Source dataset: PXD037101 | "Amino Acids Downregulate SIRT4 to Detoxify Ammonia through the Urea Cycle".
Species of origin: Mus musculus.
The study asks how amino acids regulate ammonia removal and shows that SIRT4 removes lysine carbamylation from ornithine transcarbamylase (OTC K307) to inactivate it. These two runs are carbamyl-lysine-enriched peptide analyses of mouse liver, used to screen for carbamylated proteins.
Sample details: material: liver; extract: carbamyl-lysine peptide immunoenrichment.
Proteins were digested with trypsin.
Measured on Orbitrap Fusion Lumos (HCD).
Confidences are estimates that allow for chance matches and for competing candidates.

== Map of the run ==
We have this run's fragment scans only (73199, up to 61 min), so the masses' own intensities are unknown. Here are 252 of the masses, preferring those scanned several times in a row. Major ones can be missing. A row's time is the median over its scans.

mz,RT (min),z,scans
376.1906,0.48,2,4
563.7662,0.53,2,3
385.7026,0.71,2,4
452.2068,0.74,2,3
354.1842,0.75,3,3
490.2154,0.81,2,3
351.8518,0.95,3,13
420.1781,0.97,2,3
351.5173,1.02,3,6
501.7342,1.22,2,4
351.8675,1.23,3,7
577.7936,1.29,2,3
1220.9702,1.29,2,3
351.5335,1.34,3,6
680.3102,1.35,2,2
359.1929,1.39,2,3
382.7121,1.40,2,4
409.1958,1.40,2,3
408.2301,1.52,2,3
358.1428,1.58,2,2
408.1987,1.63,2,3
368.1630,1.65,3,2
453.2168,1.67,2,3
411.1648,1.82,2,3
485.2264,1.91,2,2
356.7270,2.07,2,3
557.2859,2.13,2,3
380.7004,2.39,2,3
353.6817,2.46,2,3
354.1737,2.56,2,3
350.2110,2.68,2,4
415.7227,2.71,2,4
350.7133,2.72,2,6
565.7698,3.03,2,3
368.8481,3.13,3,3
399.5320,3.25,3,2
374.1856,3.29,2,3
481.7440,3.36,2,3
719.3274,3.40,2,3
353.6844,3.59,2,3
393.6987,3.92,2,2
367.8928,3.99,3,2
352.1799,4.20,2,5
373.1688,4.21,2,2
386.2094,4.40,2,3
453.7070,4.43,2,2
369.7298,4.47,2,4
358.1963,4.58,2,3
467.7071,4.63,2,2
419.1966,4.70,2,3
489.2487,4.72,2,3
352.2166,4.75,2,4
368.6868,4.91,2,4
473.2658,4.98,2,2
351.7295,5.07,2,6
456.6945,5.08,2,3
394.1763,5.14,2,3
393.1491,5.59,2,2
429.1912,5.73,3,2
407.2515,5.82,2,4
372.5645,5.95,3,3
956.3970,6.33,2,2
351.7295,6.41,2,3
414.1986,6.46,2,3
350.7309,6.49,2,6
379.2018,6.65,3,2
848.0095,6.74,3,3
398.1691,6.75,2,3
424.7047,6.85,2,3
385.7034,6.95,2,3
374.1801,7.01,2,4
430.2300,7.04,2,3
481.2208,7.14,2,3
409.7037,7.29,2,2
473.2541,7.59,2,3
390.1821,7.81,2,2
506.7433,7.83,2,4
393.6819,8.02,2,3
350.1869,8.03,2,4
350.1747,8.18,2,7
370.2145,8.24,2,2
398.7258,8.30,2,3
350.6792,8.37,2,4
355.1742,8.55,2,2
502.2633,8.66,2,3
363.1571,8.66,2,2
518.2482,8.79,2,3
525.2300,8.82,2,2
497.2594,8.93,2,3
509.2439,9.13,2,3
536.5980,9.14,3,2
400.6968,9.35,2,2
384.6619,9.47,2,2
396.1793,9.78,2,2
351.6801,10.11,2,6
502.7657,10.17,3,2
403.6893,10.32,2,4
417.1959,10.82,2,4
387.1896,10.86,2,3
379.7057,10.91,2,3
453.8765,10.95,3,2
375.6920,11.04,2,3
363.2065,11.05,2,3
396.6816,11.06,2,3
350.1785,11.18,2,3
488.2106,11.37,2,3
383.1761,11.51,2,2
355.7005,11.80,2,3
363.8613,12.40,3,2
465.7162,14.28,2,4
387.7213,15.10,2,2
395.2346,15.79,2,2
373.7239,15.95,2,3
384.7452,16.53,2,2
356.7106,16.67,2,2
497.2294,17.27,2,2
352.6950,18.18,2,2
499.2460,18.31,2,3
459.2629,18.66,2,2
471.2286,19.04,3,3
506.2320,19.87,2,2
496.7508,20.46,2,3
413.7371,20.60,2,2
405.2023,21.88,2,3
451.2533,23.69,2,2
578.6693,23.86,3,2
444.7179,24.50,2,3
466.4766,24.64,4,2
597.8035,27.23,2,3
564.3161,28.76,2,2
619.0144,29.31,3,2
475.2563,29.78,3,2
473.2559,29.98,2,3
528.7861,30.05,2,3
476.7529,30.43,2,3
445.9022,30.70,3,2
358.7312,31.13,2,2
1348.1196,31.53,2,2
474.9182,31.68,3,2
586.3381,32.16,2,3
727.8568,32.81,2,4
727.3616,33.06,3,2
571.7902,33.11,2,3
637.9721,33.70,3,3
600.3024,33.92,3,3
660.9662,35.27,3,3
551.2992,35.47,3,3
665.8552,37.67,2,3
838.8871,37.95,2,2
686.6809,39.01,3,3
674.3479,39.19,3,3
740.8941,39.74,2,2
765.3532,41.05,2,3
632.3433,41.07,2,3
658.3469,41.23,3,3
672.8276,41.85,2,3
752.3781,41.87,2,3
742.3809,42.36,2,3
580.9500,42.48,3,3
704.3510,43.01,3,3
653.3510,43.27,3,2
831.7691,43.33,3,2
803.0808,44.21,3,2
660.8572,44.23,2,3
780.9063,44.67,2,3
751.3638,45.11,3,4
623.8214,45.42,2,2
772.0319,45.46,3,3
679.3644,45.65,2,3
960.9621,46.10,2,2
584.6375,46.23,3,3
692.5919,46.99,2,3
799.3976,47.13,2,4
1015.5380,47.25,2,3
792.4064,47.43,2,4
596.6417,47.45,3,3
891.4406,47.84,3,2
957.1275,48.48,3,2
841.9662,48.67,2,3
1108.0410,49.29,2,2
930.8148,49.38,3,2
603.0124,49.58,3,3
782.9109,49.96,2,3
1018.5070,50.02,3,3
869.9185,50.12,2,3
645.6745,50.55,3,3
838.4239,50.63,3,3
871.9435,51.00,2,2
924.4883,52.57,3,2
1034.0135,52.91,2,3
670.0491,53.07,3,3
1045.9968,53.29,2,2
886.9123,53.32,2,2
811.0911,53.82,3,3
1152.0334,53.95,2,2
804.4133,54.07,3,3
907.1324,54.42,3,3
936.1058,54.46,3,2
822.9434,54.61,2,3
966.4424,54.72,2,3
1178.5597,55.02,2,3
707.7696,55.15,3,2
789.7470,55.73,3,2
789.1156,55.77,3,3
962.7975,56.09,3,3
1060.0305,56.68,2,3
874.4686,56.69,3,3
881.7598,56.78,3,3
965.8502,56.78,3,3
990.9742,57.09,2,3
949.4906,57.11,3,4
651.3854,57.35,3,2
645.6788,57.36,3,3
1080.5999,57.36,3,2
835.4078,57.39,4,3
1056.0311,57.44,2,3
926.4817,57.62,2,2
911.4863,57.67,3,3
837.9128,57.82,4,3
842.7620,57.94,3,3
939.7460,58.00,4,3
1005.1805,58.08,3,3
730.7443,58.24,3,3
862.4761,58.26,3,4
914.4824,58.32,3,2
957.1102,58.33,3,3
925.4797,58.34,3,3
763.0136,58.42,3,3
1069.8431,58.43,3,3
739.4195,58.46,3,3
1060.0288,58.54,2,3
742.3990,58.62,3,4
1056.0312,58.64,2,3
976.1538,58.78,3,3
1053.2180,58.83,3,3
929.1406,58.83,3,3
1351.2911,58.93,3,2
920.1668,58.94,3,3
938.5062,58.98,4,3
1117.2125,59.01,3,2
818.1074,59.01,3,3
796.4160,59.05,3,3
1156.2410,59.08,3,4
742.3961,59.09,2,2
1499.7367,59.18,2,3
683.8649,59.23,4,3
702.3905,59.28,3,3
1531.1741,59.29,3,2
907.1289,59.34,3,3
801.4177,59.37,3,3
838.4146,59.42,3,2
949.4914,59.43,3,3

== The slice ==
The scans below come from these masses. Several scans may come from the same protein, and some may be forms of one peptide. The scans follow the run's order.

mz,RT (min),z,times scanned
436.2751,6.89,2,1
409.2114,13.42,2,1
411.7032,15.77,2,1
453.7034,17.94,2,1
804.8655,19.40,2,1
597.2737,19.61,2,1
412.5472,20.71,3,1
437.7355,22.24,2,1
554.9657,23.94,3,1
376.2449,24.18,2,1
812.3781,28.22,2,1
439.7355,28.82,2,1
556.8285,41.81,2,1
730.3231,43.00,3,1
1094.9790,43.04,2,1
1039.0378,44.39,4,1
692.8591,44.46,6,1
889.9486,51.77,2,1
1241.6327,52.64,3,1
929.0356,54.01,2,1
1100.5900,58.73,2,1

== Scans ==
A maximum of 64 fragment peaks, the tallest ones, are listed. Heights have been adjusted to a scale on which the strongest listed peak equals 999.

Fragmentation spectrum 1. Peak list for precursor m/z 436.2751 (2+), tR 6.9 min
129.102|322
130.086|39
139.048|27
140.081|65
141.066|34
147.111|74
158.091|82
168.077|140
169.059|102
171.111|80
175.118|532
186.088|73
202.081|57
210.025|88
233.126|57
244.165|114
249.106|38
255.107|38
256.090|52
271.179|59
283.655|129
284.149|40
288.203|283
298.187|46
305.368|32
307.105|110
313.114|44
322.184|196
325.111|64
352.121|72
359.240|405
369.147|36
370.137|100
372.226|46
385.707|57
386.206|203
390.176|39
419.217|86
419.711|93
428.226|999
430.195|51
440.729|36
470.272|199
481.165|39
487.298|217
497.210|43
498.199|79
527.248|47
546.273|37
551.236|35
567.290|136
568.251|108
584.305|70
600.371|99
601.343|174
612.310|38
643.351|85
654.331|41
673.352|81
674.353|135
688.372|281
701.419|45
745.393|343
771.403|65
Peak identities: -
Best hit: unknown
Seems to contain ions of: QGSNQAIR, 2+, precursor 437.23. Ions: y1 175.118, b2 186.088, y2 288.203, y3 359.240, y4 487.298, y5 601.343, y6 688.372, y7 745.393

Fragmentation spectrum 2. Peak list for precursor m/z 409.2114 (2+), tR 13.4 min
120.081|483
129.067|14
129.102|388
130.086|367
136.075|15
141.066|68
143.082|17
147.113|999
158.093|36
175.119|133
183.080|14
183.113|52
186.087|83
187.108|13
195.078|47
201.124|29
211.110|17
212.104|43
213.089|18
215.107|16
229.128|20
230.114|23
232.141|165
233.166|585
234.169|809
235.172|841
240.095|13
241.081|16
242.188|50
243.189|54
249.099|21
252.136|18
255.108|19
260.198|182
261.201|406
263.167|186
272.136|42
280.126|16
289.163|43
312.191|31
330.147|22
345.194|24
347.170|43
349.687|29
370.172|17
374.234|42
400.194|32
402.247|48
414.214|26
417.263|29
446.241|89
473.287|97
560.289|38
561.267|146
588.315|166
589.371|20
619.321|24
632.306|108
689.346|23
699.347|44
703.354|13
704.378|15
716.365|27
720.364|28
Peak identities:
175.119	y1
289.163	y2
402.247	y3
473.287	y4
588.315	y5
716.365	y6
230.114	b2
158.093	y1-NH3
272.136	y2-NH3
699.347	y6-NH3
349.687	y6-H2O++
212.104	b2-H2O
213.089	b2-NH3
Best hit: TQDAINR
Probability correct: 0.90
Competing matches: nothing close

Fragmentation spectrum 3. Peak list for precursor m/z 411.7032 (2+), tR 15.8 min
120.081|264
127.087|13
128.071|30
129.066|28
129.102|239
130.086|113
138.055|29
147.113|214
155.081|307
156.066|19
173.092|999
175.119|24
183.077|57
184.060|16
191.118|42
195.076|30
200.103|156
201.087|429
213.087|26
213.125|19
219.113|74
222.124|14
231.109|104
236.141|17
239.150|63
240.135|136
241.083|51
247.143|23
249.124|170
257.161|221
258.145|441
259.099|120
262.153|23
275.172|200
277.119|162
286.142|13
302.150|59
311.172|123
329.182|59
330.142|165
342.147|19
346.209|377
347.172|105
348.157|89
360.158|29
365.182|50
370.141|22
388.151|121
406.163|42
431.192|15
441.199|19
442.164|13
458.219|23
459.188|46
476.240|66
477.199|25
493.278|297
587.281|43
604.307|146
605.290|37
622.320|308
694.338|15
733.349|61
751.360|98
Peak identities:
147.113	y1
275.172	y2
346.209	y3
493.278	y4
247.143	y4++
622.320	y5
751.360	y6
201.087	b2
477.199	b4
129.102	y1-H2O
130.086	y1-NH3
257.161	y2-H2O
258.145	y2-NH3
329.182	y3-NH3
604.307	y5-H2O
605.290	y5-NH3
733.349	y6-H2O
183.077	b2-H2O
459.188	b4-H2O
173.092	a2
191.118	int. FA-CO
200.103	int. AQ
219.113	int. FA
249.124	int. EF-CO
277.119	int. EF
347.172	int. FAQ
348.157	int. EFA
388.151	int. EEF-H2O
406.163	int. EEF
120.081	imm F
Best hit: AEEFAQK
Probability correct: 0.99
Competing matches: nothing close

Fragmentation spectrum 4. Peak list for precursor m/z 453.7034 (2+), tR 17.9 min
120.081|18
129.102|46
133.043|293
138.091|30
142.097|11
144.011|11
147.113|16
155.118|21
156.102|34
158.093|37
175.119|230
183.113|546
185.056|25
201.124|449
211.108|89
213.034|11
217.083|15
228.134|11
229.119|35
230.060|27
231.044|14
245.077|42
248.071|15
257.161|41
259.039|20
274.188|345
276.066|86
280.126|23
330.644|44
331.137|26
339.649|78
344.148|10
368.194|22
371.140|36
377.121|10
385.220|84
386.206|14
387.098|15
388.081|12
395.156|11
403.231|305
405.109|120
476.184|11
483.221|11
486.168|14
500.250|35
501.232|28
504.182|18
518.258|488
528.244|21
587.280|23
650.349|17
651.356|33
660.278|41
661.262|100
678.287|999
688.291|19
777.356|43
Peak identities:
175.119	y1
274.188	y2
403.231	y3
518.258	y4
678.287	y5
339.649	y5++
777.356	y6
229.119	b2
504.182	b4
158.093	y1-NH3
257.161	y2-NH3
385.220	y3-H2O
386.206	y3-NH3
500.250	y4-H2O
501.232	y4-NH3
660.278	y5-H2O
661.262	y5-NH3
330.644	y5-H2O++
331.137	y5-NH3++
211.108	b2-H2O
371.140	b3-H2O
486.168	b4-H2O
201.124	a2
476.184	a4
217.083	int. DE-CO
245.077	int. DE
248.071	int. C(+57.02)D-CO
276.066	int. C(+57.02)D
344.148	int. DEV
387.098	int. C(+57.02)DE-H2O
405.109	int. C(+57.02)DE
133.043	imm C(cam)
Best hit: EVC(+57.02)DEVR
Probability correct: 0.99
Competing matches: nothing close

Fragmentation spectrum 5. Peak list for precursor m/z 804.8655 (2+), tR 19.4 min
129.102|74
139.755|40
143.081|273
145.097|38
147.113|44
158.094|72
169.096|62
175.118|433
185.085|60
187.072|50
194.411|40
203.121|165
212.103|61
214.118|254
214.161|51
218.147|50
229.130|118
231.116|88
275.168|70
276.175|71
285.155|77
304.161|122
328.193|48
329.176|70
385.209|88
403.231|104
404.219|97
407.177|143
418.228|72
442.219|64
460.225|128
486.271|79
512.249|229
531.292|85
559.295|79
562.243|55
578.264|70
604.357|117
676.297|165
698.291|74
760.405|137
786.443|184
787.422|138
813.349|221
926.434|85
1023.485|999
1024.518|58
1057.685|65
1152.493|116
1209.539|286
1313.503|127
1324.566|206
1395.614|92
Peak identities:
175.118	y1
304.161	y2
562.243	y4
676.297	y5
813.349	y6
926.434	y7
1023.485	y8
512.249	y8++
1209.539	y10
1324.566	y11
1395.614	y12
143.081	b2
214.118	b3
285.155	b4
158.094	y1-NH3
187.072	int. AD
Best hit: AAAADGEPLHNEEER
Probability correct: 0.99
Competing matches: nothing close

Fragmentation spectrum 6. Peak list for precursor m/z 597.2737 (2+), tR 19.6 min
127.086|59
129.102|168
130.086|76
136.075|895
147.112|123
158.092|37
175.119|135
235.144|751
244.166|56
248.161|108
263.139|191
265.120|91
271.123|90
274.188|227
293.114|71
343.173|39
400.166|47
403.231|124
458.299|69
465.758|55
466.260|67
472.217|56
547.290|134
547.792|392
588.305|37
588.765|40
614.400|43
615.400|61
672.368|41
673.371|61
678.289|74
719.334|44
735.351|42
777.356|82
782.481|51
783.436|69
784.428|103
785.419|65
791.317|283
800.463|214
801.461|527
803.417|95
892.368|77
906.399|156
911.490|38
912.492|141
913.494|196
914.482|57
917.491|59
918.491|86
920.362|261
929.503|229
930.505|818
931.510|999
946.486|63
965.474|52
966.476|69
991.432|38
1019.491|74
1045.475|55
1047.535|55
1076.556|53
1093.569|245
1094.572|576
Against scan 4, this peptide measures about 287.14 Da heavier. The peaks in common include that scan's y1, y2, y3, y5 and y6. Shifted by that mass: scan 4's b4 to 791.317 (b6 here).
Peak identities:
175.119	y1
274.188	y2
403.231	y3
678.289	y5
777.356	y6
906.399	y7
791.317	b6
920.362	b7
158.092	y1-NH3
1045.475	y8-NH3
271.123	b2-NH3
400.166	b3-NH3
892.368	a7
588.765	prec-NH3++
Best hit: MREVC(+57.02)DEVR
Probability correct: 0.99
Competing matches: nothing close

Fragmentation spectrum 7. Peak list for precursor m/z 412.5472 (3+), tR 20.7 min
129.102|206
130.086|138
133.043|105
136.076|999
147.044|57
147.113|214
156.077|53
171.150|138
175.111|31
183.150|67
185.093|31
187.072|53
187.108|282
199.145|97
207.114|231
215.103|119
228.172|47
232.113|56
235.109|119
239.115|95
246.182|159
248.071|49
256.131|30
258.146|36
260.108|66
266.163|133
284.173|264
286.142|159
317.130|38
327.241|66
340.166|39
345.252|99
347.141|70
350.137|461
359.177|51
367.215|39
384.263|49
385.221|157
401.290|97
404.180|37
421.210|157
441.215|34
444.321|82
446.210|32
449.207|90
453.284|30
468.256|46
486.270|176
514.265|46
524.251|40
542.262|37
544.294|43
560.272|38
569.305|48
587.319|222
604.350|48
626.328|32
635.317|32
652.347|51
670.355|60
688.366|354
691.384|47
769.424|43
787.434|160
Peak identities:
147.113	y1
284.173	y2
385.221	y3
486.270	y4
587.319	y5
688.366	y6
787.434	y7
235.109	b2
350.137	b3
449.207	b4
129.102	y1-H2O
130.086	y1-NH3
266.163	y2-H2O
367.215	y3-H2O
468.256	y4-H2O
569.305	y5-H2O
670.355	y6-H2O
769.424	y7-H2O
207.114	a2
421.210	a4
171.150	int. VV-CO
187.072	int. AD
187.108	int. DV-CO
199.145	int. VV
215.103	int. DV
239.115	int. TH
286.142	int. ADV
340.166	int. TTH
136.076	imm Y
Best hit: YADVVTTTTHK
Probability correct: 0.99
Competing matches: nothing close

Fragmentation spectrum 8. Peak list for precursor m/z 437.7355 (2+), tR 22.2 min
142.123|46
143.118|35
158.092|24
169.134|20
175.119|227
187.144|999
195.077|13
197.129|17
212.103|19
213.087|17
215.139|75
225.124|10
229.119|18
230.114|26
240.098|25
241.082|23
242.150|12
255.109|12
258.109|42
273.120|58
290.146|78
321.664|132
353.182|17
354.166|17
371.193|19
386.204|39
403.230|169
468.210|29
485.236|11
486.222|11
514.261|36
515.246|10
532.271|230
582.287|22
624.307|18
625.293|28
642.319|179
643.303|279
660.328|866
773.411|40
Peak identities:
175.119	y1
290.146	y2
403.230	y3
532.271	y4
660.328	y5
773.411	y6
215.139	b2
158.092	y1-NH3
273.120	y2-NH3
386.204	y3-NH3
514.261	y4-H2O
515.246	y4-NH3
642.319	y5-H2O
643.303	y5-NH3
321.664	y5-H2O++
197.129	b2-H2O
187.144	a2
229.119	int. LD
230.114	int. QE-CO
240.098	int. QE-H2O
242.150	int. IQ
258.109	int. QE
353.182	int. IQE-H2O
371.193	int. IQE
486.222	int. QELD
Best hit: TIQELDR
Probability correct: 0.90
Competing matches: nothing close

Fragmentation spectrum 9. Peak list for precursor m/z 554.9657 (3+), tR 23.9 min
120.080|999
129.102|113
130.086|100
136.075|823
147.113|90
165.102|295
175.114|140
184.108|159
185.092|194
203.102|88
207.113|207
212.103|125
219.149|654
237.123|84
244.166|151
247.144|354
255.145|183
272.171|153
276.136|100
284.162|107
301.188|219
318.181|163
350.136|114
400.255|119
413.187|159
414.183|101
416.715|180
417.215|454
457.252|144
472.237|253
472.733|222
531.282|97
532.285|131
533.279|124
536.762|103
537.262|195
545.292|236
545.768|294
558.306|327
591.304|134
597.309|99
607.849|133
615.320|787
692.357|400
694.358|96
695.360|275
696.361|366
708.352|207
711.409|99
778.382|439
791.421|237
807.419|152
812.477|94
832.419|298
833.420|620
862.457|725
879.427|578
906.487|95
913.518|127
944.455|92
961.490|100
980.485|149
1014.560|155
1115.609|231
Peak identities:
812.477	y6
913.518	y7
1014.560	y8
1115.609	y9
558.306	y9++
607.849	y10++
350.136	b3
833.420	b8-H2O
207.113	a2
136.075	imm Y
Best hit: YADVVTTTTHK(+57.02)TLR
Probability correct: 0.35
Competing matches: YADVVTTTTH(+57.02)KTLR (confidence 0.05); something else (confidence 0.60)
Too few site-determining ions to place the modification firmly.

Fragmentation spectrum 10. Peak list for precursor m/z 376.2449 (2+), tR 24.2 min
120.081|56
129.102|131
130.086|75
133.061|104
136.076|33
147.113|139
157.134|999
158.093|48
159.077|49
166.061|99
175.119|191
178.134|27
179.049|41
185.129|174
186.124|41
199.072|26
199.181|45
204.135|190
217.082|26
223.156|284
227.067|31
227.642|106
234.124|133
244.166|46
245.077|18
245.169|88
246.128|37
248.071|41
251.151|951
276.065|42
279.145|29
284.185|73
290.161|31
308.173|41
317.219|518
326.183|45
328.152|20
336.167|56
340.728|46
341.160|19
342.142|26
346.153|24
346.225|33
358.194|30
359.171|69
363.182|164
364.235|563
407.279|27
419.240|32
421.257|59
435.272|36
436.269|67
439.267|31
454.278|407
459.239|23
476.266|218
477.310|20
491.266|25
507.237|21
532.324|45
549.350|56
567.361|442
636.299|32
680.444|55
Peak identities:
147.113	y1
204.135	y2
317.219	y3
454.278	y4
227.642	y4++
567.361	y5
284.185	y5++
680.444	y6
340.728	y6++
185.129	b2
435.272	b4
129.102	y1-H2O
130.086	y1-NH3
186.124	y2-H2O
436.269	y4-H2O
157.134	a2
407.279	a4
223.156	int. LH-CO
251.151	int. LH
308.173	int. HLG
364.235	int. ILH
421.257	int. LHLG
Best hit: AILHLGK
Probability correct: 0.99
Competing matches: nothing close

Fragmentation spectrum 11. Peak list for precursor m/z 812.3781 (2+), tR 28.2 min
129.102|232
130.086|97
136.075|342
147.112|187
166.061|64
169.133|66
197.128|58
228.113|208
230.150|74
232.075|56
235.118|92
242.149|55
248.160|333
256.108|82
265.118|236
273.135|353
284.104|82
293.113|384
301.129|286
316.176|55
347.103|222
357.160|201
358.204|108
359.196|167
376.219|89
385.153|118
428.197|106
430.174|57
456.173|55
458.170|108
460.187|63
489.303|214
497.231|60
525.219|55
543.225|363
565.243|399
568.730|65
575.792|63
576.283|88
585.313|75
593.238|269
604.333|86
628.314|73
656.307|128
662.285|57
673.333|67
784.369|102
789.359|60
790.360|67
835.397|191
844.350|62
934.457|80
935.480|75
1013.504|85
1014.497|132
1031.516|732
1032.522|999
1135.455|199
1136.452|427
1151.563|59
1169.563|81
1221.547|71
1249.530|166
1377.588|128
Peak identities:
147.112	y1
248.160	y2
376.219	y3
489.303	y4
604.333	y5
835.397	y7
934.457	y8
1031.516	y9
293.113	b2
456.173	b3
593.238	b4
789.359	b6
1135.455	b9
129.102	y1-H2O
130.086	y1-NH3
230.150	y2-H2O
358.204	y3-H2O
359.196	y3-NH3
1013.504	y9-H2O
1014.497	y9-NH3
1151.563	y10-NH3
575.792	y10-H2O++
576.283	y10-NH3++
265.118	a2
565.243	a4
169.133	int. PV-CO
197.128	int. PV
232.075	int. C(+57.02)A
235.118	int. HP
242.149	int. LQ
273.135	int. YH-CO
301.129	int. YH
347.103	int. C(+57.02)AD
357.160	int. PVC(+57.02)
428.197	int. PVC(+57.02)A
430.174	int. EYH
460.187	int. C(+57.02)ADL
543.225	int. PVC(+57.02)AD
656.307	int. PVC(+57.02)ADL
136.075	imm Y
Best hit: YEYHPVC(+57.02)ADLQTK
Probability correct: 0.99
Competing matches: nothing close

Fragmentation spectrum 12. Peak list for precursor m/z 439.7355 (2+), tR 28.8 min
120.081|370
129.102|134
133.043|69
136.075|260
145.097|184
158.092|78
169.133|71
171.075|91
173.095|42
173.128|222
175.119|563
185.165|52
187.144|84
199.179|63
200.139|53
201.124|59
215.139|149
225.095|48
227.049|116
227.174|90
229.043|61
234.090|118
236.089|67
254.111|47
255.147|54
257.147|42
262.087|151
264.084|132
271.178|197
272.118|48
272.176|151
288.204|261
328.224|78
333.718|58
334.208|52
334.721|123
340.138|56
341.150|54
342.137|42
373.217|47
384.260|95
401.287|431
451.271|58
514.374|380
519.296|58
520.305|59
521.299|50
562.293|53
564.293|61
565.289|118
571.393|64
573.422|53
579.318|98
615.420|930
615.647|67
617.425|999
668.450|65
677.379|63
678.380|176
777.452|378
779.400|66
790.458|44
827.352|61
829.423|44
Peak identities: -
Best hit: no confident match

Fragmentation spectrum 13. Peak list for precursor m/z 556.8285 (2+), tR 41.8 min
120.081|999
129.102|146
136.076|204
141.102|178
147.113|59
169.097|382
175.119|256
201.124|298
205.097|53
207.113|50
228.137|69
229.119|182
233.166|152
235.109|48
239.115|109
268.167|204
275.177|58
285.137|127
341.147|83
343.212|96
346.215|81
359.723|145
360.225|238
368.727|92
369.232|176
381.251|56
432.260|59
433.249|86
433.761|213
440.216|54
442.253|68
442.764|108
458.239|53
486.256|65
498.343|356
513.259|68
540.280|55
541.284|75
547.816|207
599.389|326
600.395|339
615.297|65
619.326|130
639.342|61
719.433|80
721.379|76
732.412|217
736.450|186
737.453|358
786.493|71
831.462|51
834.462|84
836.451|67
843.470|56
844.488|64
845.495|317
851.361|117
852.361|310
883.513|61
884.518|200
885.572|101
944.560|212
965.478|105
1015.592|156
Peak identities:
147.113	y1
346.215	y4
619.326	y6
732.412	y7
845.495	y8
944.560	y9
1015.592	y10
169.097	b2
268.167	b3
381.251	b4
129.102	y1-H2O
141.102	a2
Best hit: PAVLLC(+57.02)LAAGK
Probability correct: 0.99
Competing matches: nothing close

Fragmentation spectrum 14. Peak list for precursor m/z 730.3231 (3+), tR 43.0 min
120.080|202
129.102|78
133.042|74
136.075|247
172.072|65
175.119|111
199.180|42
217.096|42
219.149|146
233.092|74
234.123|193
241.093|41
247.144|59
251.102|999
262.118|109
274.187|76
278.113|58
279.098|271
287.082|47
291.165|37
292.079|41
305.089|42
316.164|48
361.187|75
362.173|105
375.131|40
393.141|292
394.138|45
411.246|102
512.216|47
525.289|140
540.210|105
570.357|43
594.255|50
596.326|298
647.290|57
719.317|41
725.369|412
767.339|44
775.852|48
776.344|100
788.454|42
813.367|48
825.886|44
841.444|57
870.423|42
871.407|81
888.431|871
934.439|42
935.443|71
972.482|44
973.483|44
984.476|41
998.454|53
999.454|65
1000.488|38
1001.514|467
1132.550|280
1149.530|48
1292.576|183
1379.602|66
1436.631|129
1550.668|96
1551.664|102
Peak identities:
175.119	y1
274.187	y2
411.246	y3
525.289	y4
596.326	y5
725.369	y6
888.431	y7
1001.514	y8
1132.550	y9
1292.576	y10
1436.631	y12
1550.668	y13
775.852	y13++
279.098	b2
393.141	b3
540.210	b4
870.423	y7-H2O
871.407	y7-NH3
767.339	y13-NH3++
375.131	b3-H2O
251.102	a2
512.216	a4
172.072	int. NG
219.149	int. FV-CO
234.123	int. NF-CO
247.144	int. FV
262.118	int. NF
278.113	int. YN
287.082	int. GSC(+57.02)-H2O
292.079	int. C(+57.02)M
305.089	int. GSC(+57.02)
361.187	int. NFV
120.080	imm F
133.042	imm C(cam)
136.075	imm Y
1551.664	y13 isotope
Best hit: DYNFVNGSC(+57.02)MLYEANHVR
Probability correct: 0.99
Competing matches: nothing close

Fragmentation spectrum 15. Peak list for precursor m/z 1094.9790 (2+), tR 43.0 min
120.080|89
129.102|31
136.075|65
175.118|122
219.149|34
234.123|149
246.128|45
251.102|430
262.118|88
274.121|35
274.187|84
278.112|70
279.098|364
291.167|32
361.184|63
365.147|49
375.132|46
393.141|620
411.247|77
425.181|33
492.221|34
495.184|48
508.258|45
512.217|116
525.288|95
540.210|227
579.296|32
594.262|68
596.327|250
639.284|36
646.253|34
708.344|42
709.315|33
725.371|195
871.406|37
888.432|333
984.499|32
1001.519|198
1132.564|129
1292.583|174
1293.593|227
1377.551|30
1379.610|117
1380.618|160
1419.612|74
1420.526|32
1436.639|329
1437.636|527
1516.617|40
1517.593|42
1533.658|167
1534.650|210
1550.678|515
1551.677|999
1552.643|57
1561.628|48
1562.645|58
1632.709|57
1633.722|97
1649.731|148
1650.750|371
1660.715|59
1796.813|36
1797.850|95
Same neutral mass as scan 14, at another charge and at about the same time. Recurring here: scan 14's y5, y6, y7, y8, y9, y10, y12 and y13.
Peak identities:
175.118	y1
274.187	y2
411.247	y3
525.288	y4
596.327	y5
725.371	y6
888.432	y7
1001.519	y8
1132.564	y9
1292.583	y10
1379.610	y11
1436.639	y12
1550.678	y13
1649.731	y14
1796.813	y15
279.098	b2
393.141	b3
540.210	b4
639.284	b5
508.258	y4-NH3
579.296	y5-NH3
708.344	y6-NH3
871.406	y7-NH3
984.499	y8-NH3
1419.612	y12-NH3
1533.658	y13-NH3
1632.709	y14-NH3
375.132	b3-H2O
251.102	a2
365.147	a3
512.217	a4
234.123	int. NF-CO
262.118	int. NF
278.112	int. YN
361.184	int. NFV
425.181	int. YNF
120.080	imm F
136.075	imm Y
1293.593	y10 isotope
1380.618	y11 isotope
1437.636	y12 isotope
1534.650	y13-NH3 isotope
1633.722	y14-NH3 isotope
Best hit: DYNFVNGSC(+57.02)MLYEANHVR
Probability correct: 0.99
Competing matches: nothing close

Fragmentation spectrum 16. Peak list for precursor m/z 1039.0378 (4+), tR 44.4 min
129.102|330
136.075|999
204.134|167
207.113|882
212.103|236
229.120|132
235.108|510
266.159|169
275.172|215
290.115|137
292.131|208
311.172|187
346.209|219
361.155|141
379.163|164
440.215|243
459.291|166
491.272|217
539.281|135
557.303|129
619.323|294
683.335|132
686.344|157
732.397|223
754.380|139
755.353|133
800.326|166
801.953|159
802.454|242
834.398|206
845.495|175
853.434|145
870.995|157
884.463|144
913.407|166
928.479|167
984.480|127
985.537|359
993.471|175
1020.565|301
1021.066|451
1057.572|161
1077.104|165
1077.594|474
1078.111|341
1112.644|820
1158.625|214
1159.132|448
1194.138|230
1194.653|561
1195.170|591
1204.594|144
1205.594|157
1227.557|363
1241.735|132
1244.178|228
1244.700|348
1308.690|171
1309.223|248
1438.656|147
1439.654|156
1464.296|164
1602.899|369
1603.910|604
Compared with scan 13, this peptide measures about 3040.48 Da heavier. Shared peaks include scan 13's y4, y6, y7 and y8.
Peak identities:
204.134	y2
275.172	y3
346.209	y4
459.291	y5
619.323	y6
732.397	y7
845.495	y8
1112.644	y11
1603.910	y15
802.454	y15++
870.995	y16++
985.537	y18++
1021.066	y19++
1077.594	y20++
1159.132	y21++
1194.653	y22++
1244.178	y23++
1308.690	y24++
235.108	b2
292.131	b3
379.163	b4
913.407	b8
1227.557	b11
1438.656	b13
129.102	y1-H2O
361.155	b4-H2O
207.113	a2
212.103	int. PN
229.120	int. VE
311.172	int. PNV
440.215	int. PNVE
539.281	int. PNVEV
136.075	imm Y
1439.654	b13 isotope
Best hit: AYGSYEELAKDPNVEVAYIATQHPQ(+0.98)HKPAVLLC(+57.02)LAAGK
Probability correct: 0.75
Competing matches: something else (confidence 0.25)

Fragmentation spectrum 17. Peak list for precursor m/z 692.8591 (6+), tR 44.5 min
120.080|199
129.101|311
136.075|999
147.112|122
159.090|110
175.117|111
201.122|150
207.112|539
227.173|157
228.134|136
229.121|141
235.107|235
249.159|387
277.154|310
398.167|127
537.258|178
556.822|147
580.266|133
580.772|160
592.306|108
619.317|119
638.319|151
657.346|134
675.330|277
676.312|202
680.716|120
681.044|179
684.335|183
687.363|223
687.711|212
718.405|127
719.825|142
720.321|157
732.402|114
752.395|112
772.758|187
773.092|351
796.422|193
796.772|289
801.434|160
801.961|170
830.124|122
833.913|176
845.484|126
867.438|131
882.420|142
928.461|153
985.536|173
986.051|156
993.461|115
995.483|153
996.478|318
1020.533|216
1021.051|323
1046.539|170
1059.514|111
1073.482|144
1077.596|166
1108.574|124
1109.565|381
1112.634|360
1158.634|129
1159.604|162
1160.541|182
Against scan 13, this peptide measures about 3039.47 Da heavier. Shared peaks include that scan's y1, y6, y7 and y8.
Peak identities:
147.112	y1
619.317	y6
732.402	y7
845.484	y8
1112.634	y11
556.822	y11++
801.961	y15++
680.716	y19+++
718.405	y20+++
1158.634	y21++
772.758	y21+++
235.107	b2
719.825	b13++
129.101	y1-H2O
207.112	a2
136.075	imm Y
720.321	b13++ isotope
773.092	y21+++ isotope
Best hit: AYGSYEELAKDPNVEVAYIATQHPQHKPAVLLC(+57.02)LAAGK
Probability correct: 0.90
Competing matches: nothing close

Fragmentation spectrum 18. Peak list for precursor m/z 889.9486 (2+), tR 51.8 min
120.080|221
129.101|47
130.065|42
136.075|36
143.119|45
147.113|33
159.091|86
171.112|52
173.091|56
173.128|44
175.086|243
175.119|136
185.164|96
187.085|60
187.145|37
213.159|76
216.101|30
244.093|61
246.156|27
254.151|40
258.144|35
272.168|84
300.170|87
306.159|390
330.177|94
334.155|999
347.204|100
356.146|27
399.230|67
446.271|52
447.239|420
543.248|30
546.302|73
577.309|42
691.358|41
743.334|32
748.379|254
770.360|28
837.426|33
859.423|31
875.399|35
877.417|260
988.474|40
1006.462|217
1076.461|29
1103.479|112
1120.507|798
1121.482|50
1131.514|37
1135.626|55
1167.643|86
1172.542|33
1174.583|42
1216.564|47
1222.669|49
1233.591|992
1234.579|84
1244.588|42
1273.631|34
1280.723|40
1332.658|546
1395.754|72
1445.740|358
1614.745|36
Peak identities:
175.119	y1
246.156	y2
347.204	y3
446.271	y4
577.309	y5
691.358	y6
748.379	y7
877.417	y8
1006.462	y9
1120.507	y10
1233.591	y11
1332.658	y12
1445.740	y13
334.155	b2
447.239	b3
546.302	b4
330.177	y3-NH3
1103.479	y10-NH3
1216.564	y11-NH3
306.159	a2
173.091	int. TA
185.164	int. LV-CO
213.159	int. LV
244.093	int. NE
300.170	int. WL
120.080	imm F
159.091	imm W
Best hit: FWLVINEEGNMVTAR
Probability correct: 0.99
Competing matches: nothing close

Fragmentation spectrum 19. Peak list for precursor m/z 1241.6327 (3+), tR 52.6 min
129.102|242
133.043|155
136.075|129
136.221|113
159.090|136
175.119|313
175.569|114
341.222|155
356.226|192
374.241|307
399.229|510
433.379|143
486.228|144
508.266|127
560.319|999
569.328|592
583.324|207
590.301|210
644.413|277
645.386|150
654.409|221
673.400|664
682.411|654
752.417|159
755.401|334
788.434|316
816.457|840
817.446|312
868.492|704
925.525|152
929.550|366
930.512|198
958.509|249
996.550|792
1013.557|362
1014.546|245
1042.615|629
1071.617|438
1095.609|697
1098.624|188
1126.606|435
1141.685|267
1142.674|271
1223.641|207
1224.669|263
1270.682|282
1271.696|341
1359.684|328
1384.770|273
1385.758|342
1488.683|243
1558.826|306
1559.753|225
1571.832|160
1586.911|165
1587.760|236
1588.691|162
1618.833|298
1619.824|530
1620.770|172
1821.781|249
Peak identities:
175.119	y1
644.413	y5
816.457	y7
929.550	y8
1042.615	y9
1141.685	y10
1384.770	y12
590.301	b5
1013.557	b9
1270.682	b12
133.043	imm C(cam)
136.075	imm Y
159.090	imm W
1271.696	b12 isotope
Best hit: ATNFRPNIVISGC(+57.02)GVYAEDSWNEVLIGDVELKR isolated at M+1
Probability correct: 0.85
Competing matches: ATNFRPNIVISGC(+57.02)GVYAEDSWN(+0.98)EVLIGDVELKR (confidence 0.05)
A deamidated peptide is hard to tell from a heavier isotope of the unmodified one.

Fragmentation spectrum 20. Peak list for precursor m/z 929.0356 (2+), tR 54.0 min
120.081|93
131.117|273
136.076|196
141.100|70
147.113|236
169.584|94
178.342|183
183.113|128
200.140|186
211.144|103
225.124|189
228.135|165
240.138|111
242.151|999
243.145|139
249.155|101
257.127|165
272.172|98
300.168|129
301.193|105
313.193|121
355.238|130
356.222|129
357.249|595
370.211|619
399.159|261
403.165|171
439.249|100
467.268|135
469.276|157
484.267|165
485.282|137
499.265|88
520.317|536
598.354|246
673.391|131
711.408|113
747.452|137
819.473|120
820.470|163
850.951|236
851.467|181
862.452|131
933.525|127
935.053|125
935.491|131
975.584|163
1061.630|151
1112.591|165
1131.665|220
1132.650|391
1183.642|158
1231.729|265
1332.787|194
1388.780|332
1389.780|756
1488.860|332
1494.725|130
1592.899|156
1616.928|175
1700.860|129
Peak identities:
147.113	y1
357.249	y3
520.317	y4
819.473	y6
1131.665	y9
1388.780	y12
242.151	b2
370.211	b3
469.276	b4
225.124	b2-NH3
499.265	int. AQLW
136.076	imm Y
Best hit: LQQVGTVAQLWIYPIK
Probability correct: 0.99
Competing matches: nothing close

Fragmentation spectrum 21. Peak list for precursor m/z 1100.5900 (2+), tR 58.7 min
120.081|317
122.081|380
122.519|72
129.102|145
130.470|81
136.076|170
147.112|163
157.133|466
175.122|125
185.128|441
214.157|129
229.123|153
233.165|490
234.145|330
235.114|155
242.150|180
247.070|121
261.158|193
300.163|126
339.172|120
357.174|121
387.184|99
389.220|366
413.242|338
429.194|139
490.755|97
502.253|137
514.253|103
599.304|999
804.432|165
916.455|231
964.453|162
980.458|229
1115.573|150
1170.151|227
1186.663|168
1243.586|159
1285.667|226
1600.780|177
Peak identities: -
Best hit: no peptide assigned

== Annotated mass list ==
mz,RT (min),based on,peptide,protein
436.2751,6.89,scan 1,not assigned,-
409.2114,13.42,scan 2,TQDAINR,Ddrgk1
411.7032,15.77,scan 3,AEEFAQK,Dhdh
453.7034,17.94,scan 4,EVC(+57.02)DEVR,Shmt2
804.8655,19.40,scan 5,AAAADGEPLHNEEER,Ddrgk1
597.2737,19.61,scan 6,MREVC(+57.02)DEVR,Shmt2
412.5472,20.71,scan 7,YADVVTTTTHK,Shmt2
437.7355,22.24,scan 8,TIQELDR,-
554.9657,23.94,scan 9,YADVVTTTTHK(+57.02)TLR (only a guess),"Shmt2, if the peptide is right"
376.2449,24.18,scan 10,AILHLGK,Htatip2
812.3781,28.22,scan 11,YEYHPVC(+57.02)ADLQTK,Chchd3
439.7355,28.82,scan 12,not assigned,-
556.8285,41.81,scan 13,PAVLLC(+57.02)LAAGK,Dhdh
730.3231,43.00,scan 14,DYNFVNGSC(+57.02)MLYEANHVR,Dhdh
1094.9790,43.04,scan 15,DYNFVNGSC(+57.02)MLYEANHVR,Dhdh
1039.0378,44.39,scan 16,AYGSYEELAKDPNVEVAYIATQHPQ(+0.98)HKPAVLLC(+57.02)LAAGK (uncertain),"Dhdh, if the peptide is right"
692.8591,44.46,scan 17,AYGSYEELAKDPNVEVAYIATQHPQHKPAVLLC(+57.02)LAAGK,Dhdh
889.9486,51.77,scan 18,FWLVINEEGNMVTAR,Mtarc1
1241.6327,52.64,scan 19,ATNFRPNIVISGC(+57.02)GVYAEDSWNEVLIGDVELKR isolated at M+1,Mtarc1
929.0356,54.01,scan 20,LQQVGTVAQLWIYPIK,Mtarc1
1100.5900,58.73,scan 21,not assigned,-

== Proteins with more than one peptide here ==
- Scans 2 and 5: 2 peptides of DDRGK domain-containing protein 1 (Ddrgk1, Q80WW9). These scans cover residues 28-42 and 243-249 of its 315 residues.
- Scans 3, 13, 14, 15 and 17: 4 peptides of Trans-1,2-dihydrobenzene-1,2-diol dehydrogenase (Dhdh, Q9DBB8). These scans cover residues 42-48, 54-91 and 275-292 of its 333 residues. Scan 16 may belong here too.
- Scans 4, 6 and 7: 3 peptides of Serine hydroxymethyltransferase, mitochondrial (Shmt2, Q9CZN7). These scans cover residues 237-245 and 270-280 of its 504 residues. Scan 9 may belong here too.
- Scans 18, 19 and 20: 3 peptides of Mitochondrial amidoxime-reducing component 1 (Mtarc1, Q9CW42). These scans cover residues 55-70, 96-110 and 237-269 of its 340 residues.